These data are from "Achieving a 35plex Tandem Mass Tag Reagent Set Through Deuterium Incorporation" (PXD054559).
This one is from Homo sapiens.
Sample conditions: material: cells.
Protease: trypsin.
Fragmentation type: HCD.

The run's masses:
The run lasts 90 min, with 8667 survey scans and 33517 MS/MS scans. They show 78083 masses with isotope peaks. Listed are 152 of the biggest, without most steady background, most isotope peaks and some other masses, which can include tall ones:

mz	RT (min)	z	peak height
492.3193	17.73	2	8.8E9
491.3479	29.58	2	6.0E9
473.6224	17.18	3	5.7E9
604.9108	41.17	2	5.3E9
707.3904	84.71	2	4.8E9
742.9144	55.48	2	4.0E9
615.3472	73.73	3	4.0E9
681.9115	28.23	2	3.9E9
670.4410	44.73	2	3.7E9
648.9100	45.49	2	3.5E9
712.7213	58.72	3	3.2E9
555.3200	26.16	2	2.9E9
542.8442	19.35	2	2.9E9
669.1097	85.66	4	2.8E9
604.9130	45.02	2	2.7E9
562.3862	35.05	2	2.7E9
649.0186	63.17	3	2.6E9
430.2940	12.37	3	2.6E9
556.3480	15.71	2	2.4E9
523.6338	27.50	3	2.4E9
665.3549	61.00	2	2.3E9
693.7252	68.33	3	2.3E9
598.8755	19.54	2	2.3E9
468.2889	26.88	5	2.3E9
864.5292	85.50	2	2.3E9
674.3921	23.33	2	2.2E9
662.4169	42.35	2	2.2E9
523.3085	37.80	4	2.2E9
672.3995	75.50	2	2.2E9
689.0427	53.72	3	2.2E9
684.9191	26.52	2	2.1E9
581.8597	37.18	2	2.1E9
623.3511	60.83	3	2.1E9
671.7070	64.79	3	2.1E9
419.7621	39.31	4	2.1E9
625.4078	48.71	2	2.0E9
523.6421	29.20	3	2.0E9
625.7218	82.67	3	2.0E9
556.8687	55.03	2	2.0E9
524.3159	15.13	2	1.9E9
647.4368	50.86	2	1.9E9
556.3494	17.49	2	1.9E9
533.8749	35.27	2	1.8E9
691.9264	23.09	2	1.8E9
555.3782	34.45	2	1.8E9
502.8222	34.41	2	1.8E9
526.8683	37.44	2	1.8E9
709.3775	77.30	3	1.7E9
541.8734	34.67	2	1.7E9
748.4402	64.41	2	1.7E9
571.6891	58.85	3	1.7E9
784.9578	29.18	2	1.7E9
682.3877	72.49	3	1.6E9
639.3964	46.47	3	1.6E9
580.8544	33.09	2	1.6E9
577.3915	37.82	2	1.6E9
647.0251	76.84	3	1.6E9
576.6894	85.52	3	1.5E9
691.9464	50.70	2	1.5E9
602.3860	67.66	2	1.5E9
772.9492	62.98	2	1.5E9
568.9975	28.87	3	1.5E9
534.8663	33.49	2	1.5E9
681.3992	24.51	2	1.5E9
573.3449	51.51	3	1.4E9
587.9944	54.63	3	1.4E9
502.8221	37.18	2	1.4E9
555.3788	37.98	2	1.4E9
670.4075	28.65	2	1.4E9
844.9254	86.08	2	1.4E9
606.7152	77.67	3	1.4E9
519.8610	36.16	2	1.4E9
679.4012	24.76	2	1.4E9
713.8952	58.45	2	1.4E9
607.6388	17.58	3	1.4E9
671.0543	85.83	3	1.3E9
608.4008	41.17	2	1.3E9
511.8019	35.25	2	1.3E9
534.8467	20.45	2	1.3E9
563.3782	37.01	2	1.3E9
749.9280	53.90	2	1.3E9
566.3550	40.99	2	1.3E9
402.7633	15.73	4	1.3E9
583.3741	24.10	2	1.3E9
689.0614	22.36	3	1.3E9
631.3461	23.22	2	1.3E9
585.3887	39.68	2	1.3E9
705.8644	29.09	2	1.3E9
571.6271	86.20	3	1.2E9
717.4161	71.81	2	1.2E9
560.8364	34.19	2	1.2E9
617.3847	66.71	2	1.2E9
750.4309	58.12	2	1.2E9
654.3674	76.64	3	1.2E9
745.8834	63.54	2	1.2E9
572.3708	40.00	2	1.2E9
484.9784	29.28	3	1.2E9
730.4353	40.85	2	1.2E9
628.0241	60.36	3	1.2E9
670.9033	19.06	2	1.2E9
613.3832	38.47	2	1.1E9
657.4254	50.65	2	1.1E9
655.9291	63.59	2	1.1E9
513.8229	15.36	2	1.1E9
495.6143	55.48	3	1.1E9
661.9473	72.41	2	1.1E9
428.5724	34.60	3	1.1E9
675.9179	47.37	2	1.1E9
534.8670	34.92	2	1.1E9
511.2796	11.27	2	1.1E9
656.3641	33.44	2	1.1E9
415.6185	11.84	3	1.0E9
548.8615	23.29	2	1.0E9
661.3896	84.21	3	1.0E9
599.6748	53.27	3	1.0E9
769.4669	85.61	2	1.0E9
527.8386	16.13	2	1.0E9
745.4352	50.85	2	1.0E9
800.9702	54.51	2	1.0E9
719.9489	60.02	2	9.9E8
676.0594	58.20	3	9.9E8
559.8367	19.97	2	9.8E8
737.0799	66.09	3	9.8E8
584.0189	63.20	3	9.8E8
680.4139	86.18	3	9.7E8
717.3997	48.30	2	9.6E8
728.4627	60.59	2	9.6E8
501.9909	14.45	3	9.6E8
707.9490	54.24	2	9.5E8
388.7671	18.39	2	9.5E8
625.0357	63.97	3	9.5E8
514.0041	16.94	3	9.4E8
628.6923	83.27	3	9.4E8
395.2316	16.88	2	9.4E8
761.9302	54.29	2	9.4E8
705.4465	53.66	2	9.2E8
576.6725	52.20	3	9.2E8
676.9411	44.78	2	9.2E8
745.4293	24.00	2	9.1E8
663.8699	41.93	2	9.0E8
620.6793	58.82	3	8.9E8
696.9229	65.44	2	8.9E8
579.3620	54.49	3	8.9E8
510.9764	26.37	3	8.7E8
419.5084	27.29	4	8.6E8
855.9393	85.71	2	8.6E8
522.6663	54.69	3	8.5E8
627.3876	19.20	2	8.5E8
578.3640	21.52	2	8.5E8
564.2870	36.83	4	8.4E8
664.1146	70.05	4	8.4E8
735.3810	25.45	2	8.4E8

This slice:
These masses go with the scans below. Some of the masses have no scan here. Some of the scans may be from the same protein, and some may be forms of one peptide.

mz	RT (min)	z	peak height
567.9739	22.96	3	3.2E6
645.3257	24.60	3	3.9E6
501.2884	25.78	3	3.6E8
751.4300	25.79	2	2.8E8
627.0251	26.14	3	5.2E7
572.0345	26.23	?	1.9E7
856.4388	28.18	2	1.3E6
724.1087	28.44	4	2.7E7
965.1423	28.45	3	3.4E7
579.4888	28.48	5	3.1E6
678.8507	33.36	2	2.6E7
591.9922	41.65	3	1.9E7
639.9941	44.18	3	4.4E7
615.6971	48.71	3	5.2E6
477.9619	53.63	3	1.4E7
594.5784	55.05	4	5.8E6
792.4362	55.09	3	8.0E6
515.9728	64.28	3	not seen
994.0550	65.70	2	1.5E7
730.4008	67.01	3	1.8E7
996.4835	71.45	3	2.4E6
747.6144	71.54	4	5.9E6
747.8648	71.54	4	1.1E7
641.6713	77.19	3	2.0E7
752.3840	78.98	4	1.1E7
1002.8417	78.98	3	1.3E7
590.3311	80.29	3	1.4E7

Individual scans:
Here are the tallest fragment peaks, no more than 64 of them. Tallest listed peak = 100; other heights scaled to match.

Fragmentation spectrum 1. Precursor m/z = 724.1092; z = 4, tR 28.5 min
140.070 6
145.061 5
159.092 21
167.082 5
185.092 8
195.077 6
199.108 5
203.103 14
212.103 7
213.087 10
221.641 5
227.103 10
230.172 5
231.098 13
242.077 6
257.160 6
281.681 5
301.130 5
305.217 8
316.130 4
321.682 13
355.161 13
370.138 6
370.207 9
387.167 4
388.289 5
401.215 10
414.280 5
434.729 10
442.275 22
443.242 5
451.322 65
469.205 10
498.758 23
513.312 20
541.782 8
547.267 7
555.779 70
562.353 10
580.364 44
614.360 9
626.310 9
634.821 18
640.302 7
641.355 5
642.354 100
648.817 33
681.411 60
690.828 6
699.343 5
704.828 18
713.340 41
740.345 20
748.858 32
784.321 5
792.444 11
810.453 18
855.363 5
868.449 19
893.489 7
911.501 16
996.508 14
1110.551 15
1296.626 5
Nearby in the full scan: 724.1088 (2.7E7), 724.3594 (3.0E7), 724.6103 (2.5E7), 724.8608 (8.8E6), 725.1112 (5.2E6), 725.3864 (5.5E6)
ID: [TMTpro]-HAEPEQNWEAVDGSQTETEK[TMTpro]
How sure: high
Other possibilities: none
Interpreted peaks: b3 at 642.354, b7(2+) at 555.779, y1 at 451.322, y3 at 681.411, y2 at 580.364, b9(2+) at 713.340, b8(2+) at 648.817, b10(2+) at 748.858, b6(2+) at 498.758, b1 at 442.275, W immonium at 159.092, b2 at 513.312, b10-17(2+) at 740.345, b5 at 868.449, y4 at 810.453, b9-17(2+) at 704.828, y5 at 911.501, b7 at 1110.551, b6 at 996.508, int. TE-28 at 203.103, int. TE at 231.098, b3(2+) at 321.682, int. PEQ at 355.161, y4-18 at 792.444, int. TE-18 at 213.087, int. PEQN at 469.205, b5(2+) at 434.729, y2-18 at 562.353, int. EP at 227.103, a3 at 614.360, b4(2+) at 370.207, intact tag at 305.217, y5-18 at 893.489, b7-17(2+) at 547.267, b8-17(2+) at 640.302, b2(2+) at 257.160, b1(2+) at 221.641, int. GS at 145.061, int. NW at 301.130, y2-18(2+) at 281.681, b8 at 1296.626, int. EP-28 at 199.108, a1 at 414.280, int. WEA at 387.167, int. WE at 316.130

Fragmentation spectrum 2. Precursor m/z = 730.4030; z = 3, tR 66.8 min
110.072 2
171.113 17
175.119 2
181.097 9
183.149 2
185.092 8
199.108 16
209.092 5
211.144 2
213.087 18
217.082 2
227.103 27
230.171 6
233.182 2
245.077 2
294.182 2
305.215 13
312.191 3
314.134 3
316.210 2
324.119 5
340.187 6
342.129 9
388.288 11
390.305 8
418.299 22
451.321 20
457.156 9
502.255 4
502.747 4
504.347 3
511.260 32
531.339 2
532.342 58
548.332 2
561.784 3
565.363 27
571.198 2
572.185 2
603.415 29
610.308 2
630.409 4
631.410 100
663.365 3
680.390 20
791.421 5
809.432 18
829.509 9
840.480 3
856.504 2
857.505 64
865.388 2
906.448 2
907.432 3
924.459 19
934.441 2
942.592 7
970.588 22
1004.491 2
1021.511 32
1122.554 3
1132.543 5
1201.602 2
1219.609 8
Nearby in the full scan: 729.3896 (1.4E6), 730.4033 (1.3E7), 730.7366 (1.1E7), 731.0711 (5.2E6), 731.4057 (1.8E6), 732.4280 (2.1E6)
ID: [TMTpro]-INVPELPTPDEDNK[TMTpro]
How sure: high
Other possibilities: none
Interpreted peaks: b3 at 631.410, b5 at 857.505, b2 at 532.342, y6(2+) at 511.260, y6 at 1021.511, a3 at 603.415, int. PE at 227.103, y2 at 565.363, b1 at 418.299, b6 at 970.588, y1 at 451.321, y3 at 680.390, y5 at 924.459, y4 at 809.432, int. PD at 213.087, int. PT-28 at 171.113, int. PT at 199.108, intact tag at 305.215, int. PDE at 342.129, int. PDED at 457.156, a5 at 829.509, int. PT-18 at 181.097, int. PD-28 at 185.092, a1 at 390.305, y8 at 1219.609, a6 at 942.592, int. PEL at 340.187, y4-18 at 791.421, int. PE-18 at 209.092, int. PDE-18 at 324.119, y6-18(2+) at 502.255, y6-17(2+) at 502.747, y7 at 1122.554, y5-17 at 907.432, a2 at 504.347, b5-17 at 840.480, int. TPD at 314.134, y3-17 at 663.365, int. LPT at 312.191, y7(2+) at 561.784, y6-17 at 1004.491, y8(2+) at 610.308, y2-17 at 548.332, y5-18 at 906.448, y8-18 at 1201.602, int. DE at 245.077, int. PDEDN at 571.198, int. LP at 211.144, int. LPT-18 at 294.182, int. LP-28 at 183.149, int. DE-28 at 217.082

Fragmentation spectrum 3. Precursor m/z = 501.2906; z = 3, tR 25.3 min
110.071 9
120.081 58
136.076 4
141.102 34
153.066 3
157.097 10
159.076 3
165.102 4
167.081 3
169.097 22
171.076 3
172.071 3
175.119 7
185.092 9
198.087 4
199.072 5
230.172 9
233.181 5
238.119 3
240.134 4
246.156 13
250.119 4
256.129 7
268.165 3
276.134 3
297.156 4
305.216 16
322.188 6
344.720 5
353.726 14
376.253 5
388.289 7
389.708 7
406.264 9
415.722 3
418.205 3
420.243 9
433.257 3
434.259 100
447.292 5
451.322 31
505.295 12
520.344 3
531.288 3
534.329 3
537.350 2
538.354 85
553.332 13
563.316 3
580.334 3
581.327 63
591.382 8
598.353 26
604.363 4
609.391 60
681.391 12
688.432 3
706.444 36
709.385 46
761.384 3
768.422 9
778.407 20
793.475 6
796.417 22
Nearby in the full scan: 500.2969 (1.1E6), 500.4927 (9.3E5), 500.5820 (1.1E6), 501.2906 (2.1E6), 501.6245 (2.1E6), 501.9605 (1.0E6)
ID: [TMTpro]-EFQSPASK[TMTpro]
How sure: high
Other possibilities: none
Interpreted peaks: b1 at 434.259, y2 at 538.354, b2 at 581.327, y3 at 609.391, F immonium at 120.081, b3 at 709.385, y4 at 706.444, int. PA-28 at 141.102, y1 at 451.322, int. PA at 169.097, b4 at 796.417, b4-18 at 778.407, intact tag at 305.216, y4(2+) at 353.726, a2 at 553.332, a3 at 681.391, int. SP-28 at 157.097, int. SP at 185.092, a1 at 406.264, a4 at 768.422, y3-18 at 591.382, int. SPA at 256.129, y5 at 793.475, y4-18(2+) at 344.720, int. FQ at 276.134, y2-18 at 520.344, int. AS at 159.076, b2-18 at 563.316, int. SPA-18 at 238.119, y4-18 at 688.432, int. SP-18 at 167.081

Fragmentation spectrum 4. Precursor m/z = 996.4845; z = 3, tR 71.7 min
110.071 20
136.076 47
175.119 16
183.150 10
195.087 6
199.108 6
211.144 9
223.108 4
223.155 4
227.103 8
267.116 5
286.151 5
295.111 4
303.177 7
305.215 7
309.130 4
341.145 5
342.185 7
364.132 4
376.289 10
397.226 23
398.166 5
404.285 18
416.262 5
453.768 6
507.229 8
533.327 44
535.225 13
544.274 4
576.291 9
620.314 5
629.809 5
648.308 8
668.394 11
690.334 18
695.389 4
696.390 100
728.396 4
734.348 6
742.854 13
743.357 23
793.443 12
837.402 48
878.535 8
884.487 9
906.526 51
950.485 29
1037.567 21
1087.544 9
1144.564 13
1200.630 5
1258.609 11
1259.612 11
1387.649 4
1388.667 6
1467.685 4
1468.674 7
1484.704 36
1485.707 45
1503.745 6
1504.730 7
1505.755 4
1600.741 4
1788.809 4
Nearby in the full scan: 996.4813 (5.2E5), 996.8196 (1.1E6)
ID: [TMTpro]-VEYPIMYSTDPENGHIFNC[Carbamidomethyl]IQR
How sure: high
Other possibilities: none
Interpreted peaks: b3 at 696.390, b5 at 906.526, y6 at 837.402, Y immonium at 136.076, y12 iso1 at 1485.707, b2 at 533.327, y12 at 1484.704, y7 at 950.485, y12(2+) iso1 at 743.357, b6 at 1037.567, H immonium at 110.071, y5 at 690.334, b1 at 404.285, y1 at 175.119, y9 at 1144.564, y12(2+) at 742.854, int. PENGH at 535.225, b4 at 793.443, a3 at 668.394, y10 iso1 at 1259.612, y10 at 1258.609, int. PI-28 at 183.150, a1 at 376.289, int. PI at 211.144, y4 at 576.291, y8 at 1087.544, int. PE at 227.103, int. PENGHI at 648.308, a5 at 878.535, y2 at 303.177, intact tag at 305.215, int. PIM at 342.185, int. GH at 195.087, y12-17(2+) at 734.348, b10 at 1503.745, int. PE-28 at 199.108, b7 at 1200.630, int. MY-28 at 267.116, y10(2+) at 629.809, int. PEN at 341.145, y3 at 416.262, int. PENG at 398.166, y2-17 at 286.151, int. NGH at 309.130, y12-17 at 1467.685, y11 at 1387.649, int. MY at 295.111, y8(2+) at 544.274

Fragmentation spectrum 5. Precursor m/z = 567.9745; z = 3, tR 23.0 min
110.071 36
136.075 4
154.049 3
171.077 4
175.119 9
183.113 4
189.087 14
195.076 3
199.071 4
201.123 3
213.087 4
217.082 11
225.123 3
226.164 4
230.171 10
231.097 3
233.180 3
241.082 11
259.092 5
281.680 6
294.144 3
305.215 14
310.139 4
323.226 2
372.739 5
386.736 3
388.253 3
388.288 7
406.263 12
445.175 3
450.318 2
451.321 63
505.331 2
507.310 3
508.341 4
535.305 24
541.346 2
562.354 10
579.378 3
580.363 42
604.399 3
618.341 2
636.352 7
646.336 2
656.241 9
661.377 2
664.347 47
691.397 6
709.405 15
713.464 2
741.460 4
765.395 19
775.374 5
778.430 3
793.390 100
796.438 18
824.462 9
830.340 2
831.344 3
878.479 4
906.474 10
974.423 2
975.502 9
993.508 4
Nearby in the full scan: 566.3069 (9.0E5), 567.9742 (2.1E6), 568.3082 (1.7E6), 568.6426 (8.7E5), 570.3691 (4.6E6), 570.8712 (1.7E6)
ID: [TMTpro]-TEEELSEEK[TMTpro]
How sure: high
Other possibilities: none
Interpreted peaks: b4 at 793.390, y1 at 451.321, b3 at 664.347, y2 at 580.363, b2 at 535.305, a4 at 765.395, y4 at 796.438, y3 at 709.405, int. SE-28 at 189.087, intact tag at 305.215, b1 at 406.263, int. SE at 217.082, int. EE-18 at 241.082, b5 at 906.474, y2-18 at 562.354, b6-18 at 975.502, a3 at 636.352, y2-18(2+) at 281.680, y3-18 at 691.397, int. EE at 259.092, b4-18 at 775.374, y1(2+) at 226.164, int. SE-18 at 199.071, int. LS-18 at 183.113, b6 at 993.508, a5 at 878.479, int. EE-28 at 231.097, y4-18 at 778.430, int. LS at 201.123, a2 at 507.310, b3-18 at 646.336

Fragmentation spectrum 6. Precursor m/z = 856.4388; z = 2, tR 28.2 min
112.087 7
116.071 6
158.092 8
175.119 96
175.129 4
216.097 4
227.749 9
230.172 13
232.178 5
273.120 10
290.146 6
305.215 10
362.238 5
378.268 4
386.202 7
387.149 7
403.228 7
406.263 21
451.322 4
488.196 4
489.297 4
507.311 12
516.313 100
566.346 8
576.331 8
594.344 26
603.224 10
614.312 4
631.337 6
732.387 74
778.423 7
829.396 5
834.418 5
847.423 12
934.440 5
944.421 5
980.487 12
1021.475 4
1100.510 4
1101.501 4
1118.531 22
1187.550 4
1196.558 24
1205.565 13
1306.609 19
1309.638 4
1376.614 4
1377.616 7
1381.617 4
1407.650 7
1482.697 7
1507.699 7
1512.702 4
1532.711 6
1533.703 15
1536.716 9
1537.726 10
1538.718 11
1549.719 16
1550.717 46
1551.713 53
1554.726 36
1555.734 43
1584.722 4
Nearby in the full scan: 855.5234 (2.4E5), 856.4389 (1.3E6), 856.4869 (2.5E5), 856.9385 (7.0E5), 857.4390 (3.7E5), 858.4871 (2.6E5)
ID: [TMTpro]-TTSPSSDTDLLDR
How sure: high
Other possibilities: none
Interpreted peaks: y4 at 516.313, y1 at 175.119, y6 at 732.387, b3 at 594.344, b9 at 1196.558, y10 at 1118.531, b1 at 406.263, y12 at 1306.609, y11 at 1205.565, y7 at 847.423, b7 at 980.487, b2 at 507.311, b12 iso1 at 1538.718, b12 at 1537.726, y2-17 at 273.120, int. PSSDTD at 603.224, intact tag at 305.215, y1-17 at 158.092, b3-18 at 576.331, a3 at 566.346, y3 at 403.228, b5 at 778.423, int. PSSD at 387.149, R-17 immonium at 112.087, y3-17 at 386.202, y2 at 290.146, y5 at 631.337, y7-18 at 829.396, y8 at 934.440, a1 at 378.268, int. PSSDT at 488.196, y11-18 at 1187.550, y5-17 at 614.312, b10 at 1309.638, y10-17 at 1101.501, b2-18 at 489.297, y10-18 at 1100.510, y9 at 1021.475

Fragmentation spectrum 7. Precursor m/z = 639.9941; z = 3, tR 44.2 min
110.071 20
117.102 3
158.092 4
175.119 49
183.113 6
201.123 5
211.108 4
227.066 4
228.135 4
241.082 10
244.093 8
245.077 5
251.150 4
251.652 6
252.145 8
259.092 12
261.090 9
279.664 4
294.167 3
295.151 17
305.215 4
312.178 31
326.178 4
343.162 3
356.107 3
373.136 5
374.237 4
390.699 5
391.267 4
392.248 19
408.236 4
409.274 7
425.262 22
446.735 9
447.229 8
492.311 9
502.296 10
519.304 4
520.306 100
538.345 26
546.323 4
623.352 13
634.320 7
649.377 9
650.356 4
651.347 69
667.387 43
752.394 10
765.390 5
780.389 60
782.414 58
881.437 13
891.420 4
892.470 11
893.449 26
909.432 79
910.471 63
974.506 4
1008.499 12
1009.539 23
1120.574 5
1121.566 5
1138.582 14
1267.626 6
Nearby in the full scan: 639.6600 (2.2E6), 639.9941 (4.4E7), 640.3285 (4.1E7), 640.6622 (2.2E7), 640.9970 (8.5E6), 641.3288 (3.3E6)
ID: [TMTpro]-SQMEEVQDELIHR
How sure: high
Other possibilities: none
Interpreted peaks: b2 at 520.306, b5 at 909.432, b3 at 651.347, y7 at 910.471, b4 at 780.389, y6 at 782.414, y1 at 175.119, y5 at 667.387, y2 at 312.178, y7-17 at 893.449, y4 at 538.345, y8 at 1009.539, y3 at 425.262, H immonium at 110.071, b1 at 392.248, y2-17 at 295.151, y9 at 1138.582, a5 at 881.437, a3 at 623.352, int. EE at 259.092, b6 at 1008.499, y7-18 at 892.470, int. EE-18 at 241.082, a4 at 752.394, b2-18 at 502.296, a2 at 492.311, int. ME at 261.090, y7-18(2+) at 446.735, y5-18 at 649.377, y7-17(2+) at 447.229, int. QD at 244.093, y10(2+) at 634.320, y10 at 1267.626, int. DE at 245.077, y9-17 at 1121.566, y6-17 at 765.390, y9-18 at 1120.574, int. QDE at 373.136, int. DE-18 at 227.066, y1-17 at 158.092, int. VQ at 228.135, y3-17 at 408.236, y5-17 at 650.356, b5-18 at 891.420, intact tag at 305.215, int. IH at 251.150, y2-18 at 294.167, int. VQD at 343.162

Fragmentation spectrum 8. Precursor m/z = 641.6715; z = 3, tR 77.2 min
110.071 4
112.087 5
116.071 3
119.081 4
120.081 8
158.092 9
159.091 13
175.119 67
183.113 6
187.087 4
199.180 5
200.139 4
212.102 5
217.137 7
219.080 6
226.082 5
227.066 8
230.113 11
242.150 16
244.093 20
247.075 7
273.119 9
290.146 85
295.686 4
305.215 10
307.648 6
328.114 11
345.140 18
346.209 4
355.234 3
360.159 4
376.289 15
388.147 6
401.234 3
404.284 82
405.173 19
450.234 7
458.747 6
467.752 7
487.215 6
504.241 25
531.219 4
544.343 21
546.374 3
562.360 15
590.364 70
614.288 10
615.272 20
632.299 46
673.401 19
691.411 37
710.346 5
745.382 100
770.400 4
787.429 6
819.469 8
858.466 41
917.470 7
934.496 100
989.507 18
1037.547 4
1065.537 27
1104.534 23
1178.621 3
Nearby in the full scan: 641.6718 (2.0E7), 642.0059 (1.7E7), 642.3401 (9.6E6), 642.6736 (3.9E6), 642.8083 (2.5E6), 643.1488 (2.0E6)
ID: [TMTpro]-VWTQDMILQVDDR
How sure: high
Other possibilities: none
Interpreted peaks: y6 at 745.382, b5 at 934.496, y2 at 290.146, b1 at 404.284, b2 at 590.364, y1 at 175.119, y5 at 632.299, y7 at 858.466, b3 at 691.411, b6 at 1065.537, y4 at 504.241, y9 at 1104.534, int. QD at 244.093, y5-17 at 615.272, b3-18 at 673.401, y3 at 405.173, int. TQD at 345.140, y8 at 989.507, int. LQ at 242.150, a1 at 376.289, W immonium at 159.091, int. TQ at 230.113, y5-18 at 614.288, intact tag at 305.215, y2-17 at 273.119, y1-17 at 158.092, b4 at 819.469, b5-17 at 917.470, int. DM at 247.075, y3-17 at 388.147, int. DM-28 at 219.080, y5-18(2+) at 307.648, y4-17 at 487.215, R-17 immonium at 112.087, int. TQ-18 at 212.102, a6 at 1037.547, int. DMI at 360.159, int. WTQD at 531.219, int. ILQ at 355.234, b7 at 1178.621

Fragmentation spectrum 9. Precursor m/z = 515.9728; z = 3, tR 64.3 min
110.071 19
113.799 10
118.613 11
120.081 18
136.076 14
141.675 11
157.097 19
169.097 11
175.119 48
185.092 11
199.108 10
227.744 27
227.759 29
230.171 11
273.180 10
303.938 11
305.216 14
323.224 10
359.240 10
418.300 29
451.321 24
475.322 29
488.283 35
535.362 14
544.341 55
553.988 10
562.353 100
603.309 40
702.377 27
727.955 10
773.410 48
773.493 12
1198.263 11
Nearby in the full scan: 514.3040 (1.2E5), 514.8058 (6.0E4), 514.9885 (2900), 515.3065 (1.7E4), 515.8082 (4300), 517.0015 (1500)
ID: [TMTpro]-LGSPLAVDEALR via the M+1 peak
How sure: high
Other possibilities: none
Interpreted peaks: b3 at 562.353, b3-18 at 544.341, y1 at 175.119, y7 at 773.410, y5 at 603.309, y4 at 488.283, b1 at 418.300, b2 at 475.322, y6 at 702.377, int. SP-28 at 157.097, intact tag at 305.216, int. SP at 185.092, y3 at 359.240

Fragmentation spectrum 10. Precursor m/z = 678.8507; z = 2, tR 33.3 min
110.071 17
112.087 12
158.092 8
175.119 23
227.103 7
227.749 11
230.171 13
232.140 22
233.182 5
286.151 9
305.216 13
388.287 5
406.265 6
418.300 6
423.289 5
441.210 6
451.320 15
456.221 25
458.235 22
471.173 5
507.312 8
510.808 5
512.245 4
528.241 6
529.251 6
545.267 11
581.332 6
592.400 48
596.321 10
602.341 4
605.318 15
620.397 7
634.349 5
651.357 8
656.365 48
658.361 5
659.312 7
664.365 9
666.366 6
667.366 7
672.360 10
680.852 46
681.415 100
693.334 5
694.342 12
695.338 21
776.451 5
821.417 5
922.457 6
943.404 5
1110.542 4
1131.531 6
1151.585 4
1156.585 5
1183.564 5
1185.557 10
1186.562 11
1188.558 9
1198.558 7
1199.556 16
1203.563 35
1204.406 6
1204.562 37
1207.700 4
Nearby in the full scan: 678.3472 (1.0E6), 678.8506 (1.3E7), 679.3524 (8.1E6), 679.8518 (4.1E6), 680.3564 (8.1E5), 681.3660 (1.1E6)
ID: no reliable match

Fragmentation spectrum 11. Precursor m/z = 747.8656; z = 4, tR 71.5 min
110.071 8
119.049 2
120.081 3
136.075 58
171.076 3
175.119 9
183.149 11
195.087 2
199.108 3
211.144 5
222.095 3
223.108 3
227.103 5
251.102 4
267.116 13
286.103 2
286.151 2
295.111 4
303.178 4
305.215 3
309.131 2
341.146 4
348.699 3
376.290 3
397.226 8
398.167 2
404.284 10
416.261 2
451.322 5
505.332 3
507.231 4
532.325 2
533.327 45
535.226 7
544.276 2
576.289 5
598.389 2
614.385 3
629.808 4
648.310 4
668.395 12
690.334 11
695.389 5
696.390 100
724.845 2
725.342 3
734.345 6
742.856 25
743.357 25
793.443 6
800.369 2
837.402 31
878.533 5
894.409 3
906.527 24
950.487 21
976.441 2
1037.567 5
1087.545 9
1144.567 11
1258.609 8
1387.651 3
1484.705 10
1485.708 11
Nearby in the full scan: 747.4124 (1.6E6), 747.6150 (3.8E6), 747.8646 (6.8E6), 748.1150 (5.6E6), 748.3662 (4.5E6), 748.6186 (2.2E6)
ID: [TMTpro]-VEYPIMYSTDPENGHIFNC[Carbamidomethyl]IQR via the M+1 peak
How sure: high
Other possibilities: none
Interpreted peaks: b3 at 696.390, Y immonium at 136.075, b2 at 533.327, y6 at 837.402, prec-17(4+) at 743.357, y12(2+) at 742.856, b5 at 906.527, y7 at 950.487, int. MY-28 at 267.116, a3 at 668.395, y12 iso1 at 1485.708, int. PI-28 at 183.149, y5 at 690.334, y9 at 1144.567, y12 at 1484.705, b1 at 404.284, y8 at 1087.545, y1 at 175.119, H immonium at 110.071, y10 at 1258.609, int. PENGH at 535.226, y12-17(2+) at 734.345, b4 at 793.443, int. PI at 211.144, int. PE at 227.103, b6 at 1037.567, a5 at 878.533, y4 at 576.289, int. MY at 295.111, int. PENGHI at 648.310, y2 at 303.178, y10(2+) at 629.808, int. YS at 251.102, int. PEN at 341.146, int. PE-28 at 199.108, F immonium at 120.081, a1 at 376.290, int. YS-28 at 223.108, intact tag at 305.215, y15(2+) at 894.409, y11 at 1387.651, a2 at 505.332, y3 at 416.261, y8(2+) at 544.276, int. PENG at 398.167, int. NGH at 309.131, y2-17 at 286.151, y13(2+) at 800.369, int. GH at 195.087

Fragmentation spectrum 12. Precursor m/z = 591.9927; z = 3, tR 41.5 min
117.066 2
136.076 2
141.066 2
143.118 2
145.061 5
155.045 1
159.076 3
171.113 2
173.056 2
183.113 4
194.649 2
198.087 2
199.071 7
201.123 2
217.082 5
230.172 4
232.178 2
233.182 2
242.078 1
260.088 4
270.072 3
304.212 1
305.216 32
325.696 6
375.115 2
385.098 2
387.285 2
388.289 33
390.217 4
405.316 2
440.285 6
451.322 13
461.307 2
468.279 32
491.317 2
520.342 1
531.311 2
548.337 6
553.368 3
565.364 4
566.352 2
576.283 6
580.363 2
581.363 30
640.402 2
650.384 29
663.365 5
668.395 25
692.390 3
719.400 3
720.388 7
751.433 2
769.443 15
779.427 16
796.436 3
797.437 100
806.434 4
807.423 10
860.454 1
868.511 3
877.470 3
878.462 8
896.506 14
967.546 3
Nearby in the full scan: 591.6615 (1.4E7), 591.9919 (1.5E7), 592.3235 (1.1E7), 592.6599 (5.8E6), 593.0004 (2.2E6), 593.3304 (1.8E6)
ID: [TMTpro]-YLSEVASGDN[Ammonia-loss]K[TMTpro]
How sure: medium
Other possibilities: none
Interpreted peaks: b4 at 797.437, intact tag at 305.216, b1 at 468.279, b2 at 581.363, b3-18 at 650.384, b3 at 668.395, b4-18 at 779.427, a4 at 769.443, b5 at 896.506, y1 at 451.322, y5 at 807.423, y6 at 878.462, int. SE-18 at 199.071, y4 at 720.388, y2 at 548.337, a1 at 440.285, int. SG at 145.061, int. SE at 217.082, y3 at 663.365, int. SGD at 260.088, int. LS-18 at 183.113, int. GDN[Ammonia-loss] at 270.072, int. AS at 159.076, a5 at 868.511, a2 at 553.368, b6 at 967.546, Y immonium at 136.076, int. SG-28 at 117.066, a3 at 640.402, int. GD at 173.056, int. VA-28 at 143.118, int. LS at 201.123, int. AS-18 at 141.066, y2-17 at 531.311, int. VA at 171.113, int. SGD-18 at 242.078, y6-18 at 860.454

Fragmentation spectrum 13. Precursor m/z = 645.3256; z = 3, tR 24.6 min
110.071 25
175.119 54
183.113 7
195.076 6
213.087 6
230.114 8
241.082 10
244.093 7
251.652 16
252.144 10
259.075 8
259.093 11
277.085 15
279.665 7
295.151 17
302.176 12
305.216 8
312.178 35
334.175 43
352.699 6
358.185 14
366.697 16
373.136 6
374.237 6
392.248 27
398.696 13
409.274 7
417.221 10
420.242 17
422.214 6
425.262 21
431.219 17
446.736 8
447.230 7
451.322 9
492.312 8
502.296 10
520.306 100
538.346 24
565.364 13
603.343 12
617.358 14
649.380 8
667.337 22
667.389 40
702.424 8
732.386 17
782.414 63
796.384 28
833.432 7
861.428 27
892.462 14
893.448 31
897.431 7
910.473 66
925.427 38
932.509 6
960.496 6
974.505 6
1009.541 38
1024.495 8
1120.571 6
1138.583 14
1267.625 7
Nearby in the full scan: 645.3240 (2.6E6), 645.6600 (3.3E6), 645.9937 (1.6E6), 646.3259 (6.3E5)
Relative to scan 7, the neutral mass is about 15.99 Da heavier. Shared peaks include that scan's y3, y4, y5, y6, y7, y8, y9 and y10. Shifted by that mass: that scan's b3 to 667.337, b4 to 796.384, b5 to 925.427, b6 to 1024.495.
ID: [TMTpro]-SQM[Oxidation]EEVQDELIHR
How sure: high
Other possibilities: none
Interpreted peaks: b2 at 520.306, y7 at 910.473, y6 at 782.414, y1 at 175.119, y5 at 667.389, y8 at 1009.541, b5 at 925.427, y2 at 312.178, y7-17 at 893.448, b4 at 796.384, b1 at 392.248, b5-64 at 861.428, H immonium at 110.071, y4 at 538.346, b3 at 667.337, y3 at 425.262, b4-64 at 732.386, y2-17 at 295.151, int. M[Oxidation]E at 277.085, y7-18 at 892.462, y9 at 1138.583, b3-64 at 603.343, int. EE at 259.093, int. EE-18 at 241.082, b2-18 at 502.296, a2 at 492.312, y5-18 at 649.380, b6 at 1024.495, intact tag at 305.216, y7-18(2+) at 446.736, int. M[Oxidation]E-18 at 259.075, y7-17(2+) at 447.230, y10 at 1267.625, a5 at 897.431, int. QD at 244.093, b6-64 at 960.496, y9-18 at 1120.571, int. QDE at 373.136

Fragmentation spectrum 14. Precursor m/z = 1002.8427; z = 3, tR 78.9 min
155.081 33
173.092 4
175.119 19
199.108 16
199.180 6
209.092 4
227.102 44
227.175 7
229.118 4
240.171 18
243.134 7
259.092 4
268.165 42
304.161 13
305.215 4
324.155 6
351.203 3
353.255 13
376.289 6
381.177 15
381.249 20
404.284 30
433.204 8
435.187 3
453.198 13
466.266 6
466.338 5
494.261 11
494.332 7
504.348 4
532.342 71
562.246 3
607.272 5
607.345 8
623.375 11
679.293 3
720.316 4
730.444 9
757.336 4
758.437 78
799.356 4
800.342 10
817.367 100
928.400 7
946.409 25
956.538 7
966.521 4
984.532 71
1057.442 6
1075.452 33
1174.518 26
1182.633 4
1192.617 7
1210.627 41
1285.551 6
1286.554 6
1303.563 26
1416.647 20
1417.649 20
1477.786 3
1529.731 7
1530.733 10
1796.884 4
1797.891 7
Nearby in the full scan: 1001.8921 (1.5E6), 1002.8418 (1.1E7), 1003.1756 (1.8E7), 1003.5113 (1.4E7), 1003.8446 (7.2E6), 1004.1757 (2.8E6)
ID: [TMTpro]-VQPEPEPEPGLLLEVEEPGTEEER
How sure: high
Other possibilities: none
Interpreted peaks: y7 at 817.367, b4 at 758.437, b6 at 984.532, b2 at 532.342, int. PE at 227.102, int. PGL at 268.165, b8 at 1210.627, int. PG at 155.081, y9 at 1075.452, b1 at 404.284, y10 at 1174.518, y11 at 1303.563, y8 at 946.409, y12 iso1 at 1417.649, y12 at 1416.647, int. PGLL at 381.249, y1 at 175.119, int. PE-28 at 199.108, int. PEPG at 381.177, int. PEPE at 453.198, y2 at 304.161, int. PEPGL at 494.261, int. PGLLLE at 623.375, y13 iso1 at 1530.733, y7-17 at 800.342, a4 at 730.444, int. PEPGLL at 607.345, y3 at 433.204, a6 at 956.538, y16 iso1 at 1797.891, b8-18 at 1192.617, y13 at 1529.731, int. LL at 227.175, int. LE at 243.134, int. PGLLL at 494.332, y8-18 at 928.400, y9-18 at 1057.442, int. PEP at 324.155, a1 at 376.289, int. LL-28 at 199.180, y11-18 at 1285.551, y11-18 iso1 at 1286.554, int. PEPEPG at 607.272, intact tag at 305.215, a8 at 1182.633, y6 at 720.316, y16 at 1796.884, int. EV at 229.118, a2 at 504.348, int. EE at 259.092, b6-18 at 966.521, int. PE-18 at 209.092, y7-18 at 799.356, y4 at 562.246, b11 at 1477.786, int. PEPEPE at 679.293

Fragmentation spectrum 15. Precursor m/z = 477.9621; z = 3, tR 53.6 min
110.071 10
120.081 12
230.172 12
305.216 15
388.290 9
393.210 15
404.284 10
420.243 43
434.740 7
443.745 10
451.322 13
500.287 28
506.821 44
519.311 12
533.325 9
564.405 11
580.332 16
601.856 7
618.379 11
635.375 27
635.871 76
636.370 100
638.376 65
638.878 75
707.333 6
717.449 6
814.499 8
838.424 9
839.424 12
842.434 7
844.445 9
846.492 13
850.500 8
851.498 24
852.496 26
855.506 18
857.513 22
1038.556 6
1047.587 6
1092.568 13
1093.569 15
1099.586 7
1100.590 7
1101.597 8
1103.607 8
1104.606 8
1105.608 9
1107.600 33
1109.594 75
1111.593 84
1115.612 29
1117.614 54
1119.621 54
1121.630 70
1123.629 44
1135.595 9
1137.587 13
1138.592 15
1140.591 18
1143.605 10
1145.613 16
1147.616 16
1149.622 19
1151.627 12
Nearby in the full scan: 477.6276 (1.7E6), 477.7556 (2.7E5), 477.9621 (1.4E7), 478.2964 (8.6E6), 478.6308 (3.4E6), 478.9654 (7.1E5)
ID: [TMTpro]-DVVVELK[TMTpro] with a sodium ion in place of a proton (+21.982 Da); the site is not settled
How sure: very low
Other possibilities: none
Interpreted peaks: y6(2+) at 506.821, b1 at 420.243, intact tag at 305.216, y1 at 451.322, b2 at 519.311, y2 at 564.405, b3 at 618.379, y4 at 814.499, b4 at 717.449

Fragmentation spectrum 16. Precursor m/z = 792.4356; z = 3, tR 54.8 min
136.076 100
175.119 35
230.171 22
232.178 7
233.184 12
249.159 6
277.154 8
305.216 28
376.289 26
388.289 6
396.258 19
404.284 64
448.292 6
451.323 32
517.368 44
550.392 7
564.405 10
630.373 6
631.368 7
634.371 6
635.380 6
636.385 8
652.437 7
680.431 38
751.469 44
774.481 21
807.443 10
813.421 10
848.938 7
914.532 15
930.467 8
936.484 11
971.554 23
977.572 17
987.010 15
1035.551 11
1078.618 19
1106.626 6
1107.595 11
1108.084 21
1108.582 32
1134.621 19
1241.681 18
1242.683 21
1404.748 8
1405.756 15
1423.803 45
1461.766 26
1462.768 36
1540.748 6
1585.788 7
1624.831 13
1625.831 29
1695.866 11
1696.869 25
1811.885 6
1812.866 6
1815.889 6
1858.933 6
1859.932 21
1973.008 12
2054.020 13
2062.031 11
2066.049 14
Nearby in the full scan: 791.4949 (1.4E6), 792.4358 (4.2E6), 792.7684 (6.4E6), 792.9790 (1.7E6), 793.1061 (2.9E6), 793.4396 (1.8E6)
ID: [TMTpro]-VLYAYGYYTGEPSK[TMTpro]R
How sure: high
Other possibilities: none
Interpreted peaks: Y immonium at 136.076, b1 at 404.284, b2 at 517.368, b4 at 751.469, b3 at 680.431, y10 iso1 at 1462.768, y1 at 175.119, intact tag at 305.216, a1 at 376.289, y10 at 1461.766, b6 at 971.554, y8 iso1 at 1242.683, y4-17 at 774.481, y7 at 1078.618, b7 at 1134.621, y4(2+) at 396.258, y8 at 1241.681, y6 at 977.572, b5 at 914.532, y11 at 1624.831, y12 at 1695.866, y9 at 1404.748, int. LY at 277.154, a3 at 652.437, a7 at 1106.626, int. LY-28 at 249.159, y13 at 1858.933

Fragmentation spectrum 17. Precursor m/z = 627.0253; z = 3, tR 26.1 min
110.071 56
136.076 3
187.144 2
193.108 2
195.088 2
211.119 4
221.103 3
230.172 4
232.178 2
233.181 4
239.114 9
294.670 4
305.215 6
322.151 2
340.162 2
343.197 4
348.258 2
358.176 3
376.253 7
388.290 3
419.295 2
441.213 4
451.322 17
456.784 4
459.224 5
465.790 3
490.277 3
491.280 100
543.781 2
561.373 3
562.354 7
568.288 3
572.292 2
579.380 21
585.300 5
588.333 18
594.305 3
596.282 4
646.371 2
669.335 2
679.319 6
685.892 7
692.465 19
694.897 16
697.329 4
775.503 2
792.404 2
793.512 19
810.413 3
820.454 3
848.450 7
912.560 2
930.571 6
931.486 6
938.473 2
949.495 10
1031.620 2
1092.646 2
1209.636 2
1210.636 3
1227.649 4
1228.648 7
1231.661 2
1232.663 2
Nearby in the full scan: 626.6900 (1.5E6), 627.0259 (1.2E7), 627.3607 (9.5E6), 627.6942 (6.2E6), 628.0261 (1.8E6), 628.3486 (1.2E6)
ID: [TMTpro]-ADPPYTHTIQK[TMTpro]
How sure: high
Other possibilities: none
Interpreted peaks: b2 at 491.280, H immonium at 110.071, y2 at 579.380, y3 at 692.465, y4 at 793.512, b3 at 588.333, y1 at 451.322, y9(2+) at 694.897, b6 at 949.495, int. TH at 239.114, y2-17 at 562.354, b5 at 848.450, b1 at 376.253, y9-18(2+) at 685.892, b6-18 at 931.486, y5 at 930.571, intact tag at 305.215, b8-18(2+) at 585.300, int. PPYT at 459.224, int. PPYTH at 596.282, y5-18(2+) at 456.784, int. PPYTHT at 697.329, int. TH-28 at 211.119, int. TIQ at 343.197, int. PPY at 358.176, y5(2+) at 465.790, a5 at 820.454, int. TH-18 at 221.103, b8(2+) at 594.305, y2-18 at 561.373, Y immonium at 136.076, b7(2+) at 543.781, y8(2+) at 646.371, y6 at 1031.620, int. THT at 340.162, a1 at 348.258, int. THT-18 at 322.151, y5-18 at 912.560, y4-18 at 775.503

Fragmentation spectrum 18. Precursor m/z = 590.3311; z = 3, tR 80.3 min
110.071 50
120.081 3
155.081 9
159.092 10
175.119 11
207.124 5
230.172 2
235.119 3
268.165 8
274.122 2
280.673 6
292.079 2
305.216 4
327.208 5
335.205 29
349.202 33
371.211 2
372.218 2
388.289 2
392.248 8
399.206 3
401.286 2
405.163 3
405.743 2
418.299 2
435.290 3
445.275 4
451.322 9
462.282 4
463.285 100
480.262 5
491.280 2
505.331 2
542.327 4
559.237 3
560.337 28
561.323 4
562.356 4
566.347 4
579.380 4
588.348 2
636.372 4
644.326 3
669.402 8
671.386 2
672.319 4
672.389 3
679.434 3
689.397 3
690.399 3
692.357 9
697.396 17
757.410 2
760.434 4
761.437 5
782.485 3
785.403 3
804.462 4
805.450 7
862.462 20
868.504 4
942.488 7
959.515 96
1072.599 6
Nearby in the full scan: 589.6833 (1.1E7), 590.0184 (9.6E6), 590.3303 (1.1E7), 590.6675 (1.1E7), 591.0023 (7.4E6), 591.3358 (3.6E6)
ID: [TMTpro]-SAPHLPGLMC[Carbamidomethyl]LLR
How sure: fairly high
Other possibilities: none
Interpreted peaks: b2 at 463.285, y8 at 959.515, H immonium at 110.071, b4(2+) at 349.202, b3 at 560.337, y7 at 862.462, b4 at 697.396, y1 at 175.119, int. PG at 155.081, y5 at 692.357, int. LPG at 268.165, b1 at 392.248, a4 at 669.402, y6 at 805.450, y8-17 at 942.488, y9 at 1072.599, y8(2+) at 480.262, int. PH-28 at 207.124, b2-18 at 445.275, b3-18 at 542.327, int. PGLMC[Carbamidomethyl]L at 672.319, intact tag at 305.216, y4 at 561.323, a2 at 435.290, int. PGLMC[Carbamidomethyl] at 559.237, int. PH at 235.119, int. PGLM at 399.206, int. LMC[Carbamidomethyl] at 405.163, int. C[Carbamidomethyl]L at 274.122, b5(2+) at 405.743, y3 at 401.286, int. MC[Carbamidomethyl] at 292.079

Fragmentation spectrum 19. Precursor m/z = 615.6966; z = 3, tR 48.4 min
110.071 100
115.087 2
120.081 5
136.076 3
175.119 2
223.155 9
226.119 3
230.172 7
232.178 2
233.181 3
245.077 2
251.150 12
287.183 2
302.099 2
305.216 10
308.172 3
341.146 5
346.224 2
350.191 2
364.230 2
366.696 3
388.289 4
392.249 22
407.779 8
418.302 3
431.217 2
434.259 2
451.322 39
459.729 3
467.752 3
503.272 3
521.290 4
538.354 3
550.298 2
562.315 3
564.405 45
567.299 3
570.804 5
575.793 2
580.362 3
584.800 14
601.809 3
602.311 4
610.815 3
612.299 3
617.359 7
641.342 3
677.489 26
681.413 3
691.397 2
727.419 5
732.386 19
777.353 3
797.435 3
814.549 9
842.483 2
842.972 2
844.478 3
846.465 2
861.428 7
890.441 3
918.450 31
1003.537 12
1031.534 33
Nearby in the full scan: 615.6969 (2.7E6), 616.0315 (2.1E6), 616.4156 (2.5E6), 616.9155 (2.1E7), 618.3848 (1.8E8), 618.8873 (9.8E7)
ID: [TMTpro]-SPQDEGLHLLK[TMTpro]
How sure: high
Other possibilities: none
Interpreted peaks: H immonium at 110.071, y2 at 564.405, y1 at 451.322, b7 at 1031.534, b6 at 918.450, y3 at 677.489, b1 at 392.249, b4 at 732.386, b8(2+) at 584.800, int. LH at 251.150, a7 at 1003.537, intact tag at 305.216, int. LH-28 at 223.155, y4 at 814.549, y4(2+) at 407.779, b3 at 617.359, b5 at 861.428, int. PQD at 341.146, y10(2+) at 727.419, int. PQ at 226.119, int. GLH at 308.172, b9(2+) at 641.342, int. DEG at 302.099, b8-18(2+) at 575.793, int. DE at 245.077

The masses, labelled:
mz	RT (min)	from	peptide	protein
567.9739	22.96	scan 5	[TMTpro]-TEEELSEEK[TMTpro]	MICAL3
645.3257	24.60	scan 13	[TMTpro]-SQM[Oxidation]EEVQDELIHR	EPS8
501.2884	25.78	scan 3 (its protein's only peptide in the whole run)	[TMTpro]-EFQSPASK[TMTpro]	TUT1 (rests on one peptide)
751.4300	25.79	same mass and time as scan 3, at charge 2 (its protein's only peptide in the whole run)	[TMTpro]-EFQSPASK[TMTpro]	TUT1 (rests on one peptide)
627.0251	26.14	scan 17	[TMTpro]-ADPPYTHTIQK[TMTpro]	EPS8
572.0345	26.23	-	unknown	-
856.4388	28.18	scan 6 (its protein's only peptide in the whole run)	[TMTpro]-TTSPSSDTDLLDR	PHF12 (rests on one peptide)
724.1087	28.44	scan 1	[TMTpro]-HAEPEQNWEAVDGSQTETEK[TMTpro]	IGF2R
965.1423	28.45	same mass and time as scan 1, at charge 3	[TMTpro]-HAEPEQNWEAVDGSQTETEK[TMTpro]	IGF2R
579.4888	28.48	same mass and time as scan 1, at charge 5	[TMTpro]-HAEPEQNWEAVDGSQTETEK[TMTpro]	IGF2R
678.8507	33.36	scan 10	unknown	-
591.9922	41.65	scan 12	[TMTpro]-YLSEVASGDN[Ammonia-loss]K[TMTpro] (uncertain)	YWHAB, if the peptide is right
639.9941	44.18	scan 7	[TMTpro]-SQMEEVQDELIHR	EPS8
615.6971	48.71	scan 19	[TMTpro]-SPQDEGLHLLK[TMTpro]	MICAL3
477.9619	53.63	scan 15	[TMTpro]-DVVVELK[TMTpro] + a sodium ion in place of a proton (+21.982 Da) (site open) (only a guess)	LSM2, if the peptide is right
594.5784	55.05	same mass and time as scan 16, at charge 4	[TMTpro]-VLYAYGYYTGEPSK[TMTpro]R	MGST3
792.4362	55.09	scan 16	[TMTpro]-VLYAYGYYTGEPSK[TMTpro]R	MGST3
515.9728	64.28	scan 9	[TMTpro]-LGSPLAVDEALR via the M+1 peak	MICAL3
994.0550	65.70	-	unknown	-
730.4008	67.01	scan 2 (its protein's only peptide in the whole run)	[TMTpro]-INVPELPTPDEDNK[TMTpro]	ZW10 (rests on one peptide)
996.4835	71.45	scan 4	[TMTpro]-VEYPIMYSTDPENGHIFNC[Carbamidomethyl]IQR	MGST3
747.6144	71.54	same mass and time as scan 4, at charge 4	[TMTpro]-VEYPIMYSTDPENGHIFNC[Carbamidomethyl]IQR	MGST3
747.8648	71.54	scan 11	[TMTpro]-VEYPIMYSTDPENGHIFNC[Carbamidomethyl]IQR via the M+1 peak	MGST3
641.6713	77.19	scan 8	[TMTpro]-VWTQDMILQVDDR	EPS8
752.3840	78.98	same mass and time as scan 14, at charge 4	[TMTpro]-VQPEPEPEPGLLLEVEEPGTEEER	PELP1
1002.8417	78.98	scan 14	[TMTpro]-VQPEPEPEPGLLLEVEEPGTEEER	PELP1
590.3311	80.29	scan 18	[TMTpro]-SAPHLPGLMC[Carbamidomethyl]LLR	PELP1

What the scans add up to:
- Scans 4, 11 and 16: 2 peptides of Glutathione S-transferase 3, mitochondrial (MGST3, O14880). These scans cover residues 38-59 and 98-112 of its 152 residues.
- Scans 5, 9 and 19: 3 peptides of [F-actin]-monooxygenase MICAL3 (MICAL3, Q7RTP6). These scans cover residues 1308-1319, 1371-1381 and 1946-1954 of its 2002 residues.
- Scans 7, 8, 13 and 17: 3 peptides of Epidermal growth factor receptor kinase substrate 8 (EPS8, Q12929). These scans cover residues 100-112, 598-608 and 685-697 of its 822 residues.
- Scans 14 and 18: 2 peptides of Proline-, glutamic acid- and leucine-rich protein 1 (PELP1, Q8IZL8). These scans cover residues 62-74 and 995-1018 of its 1130 residues.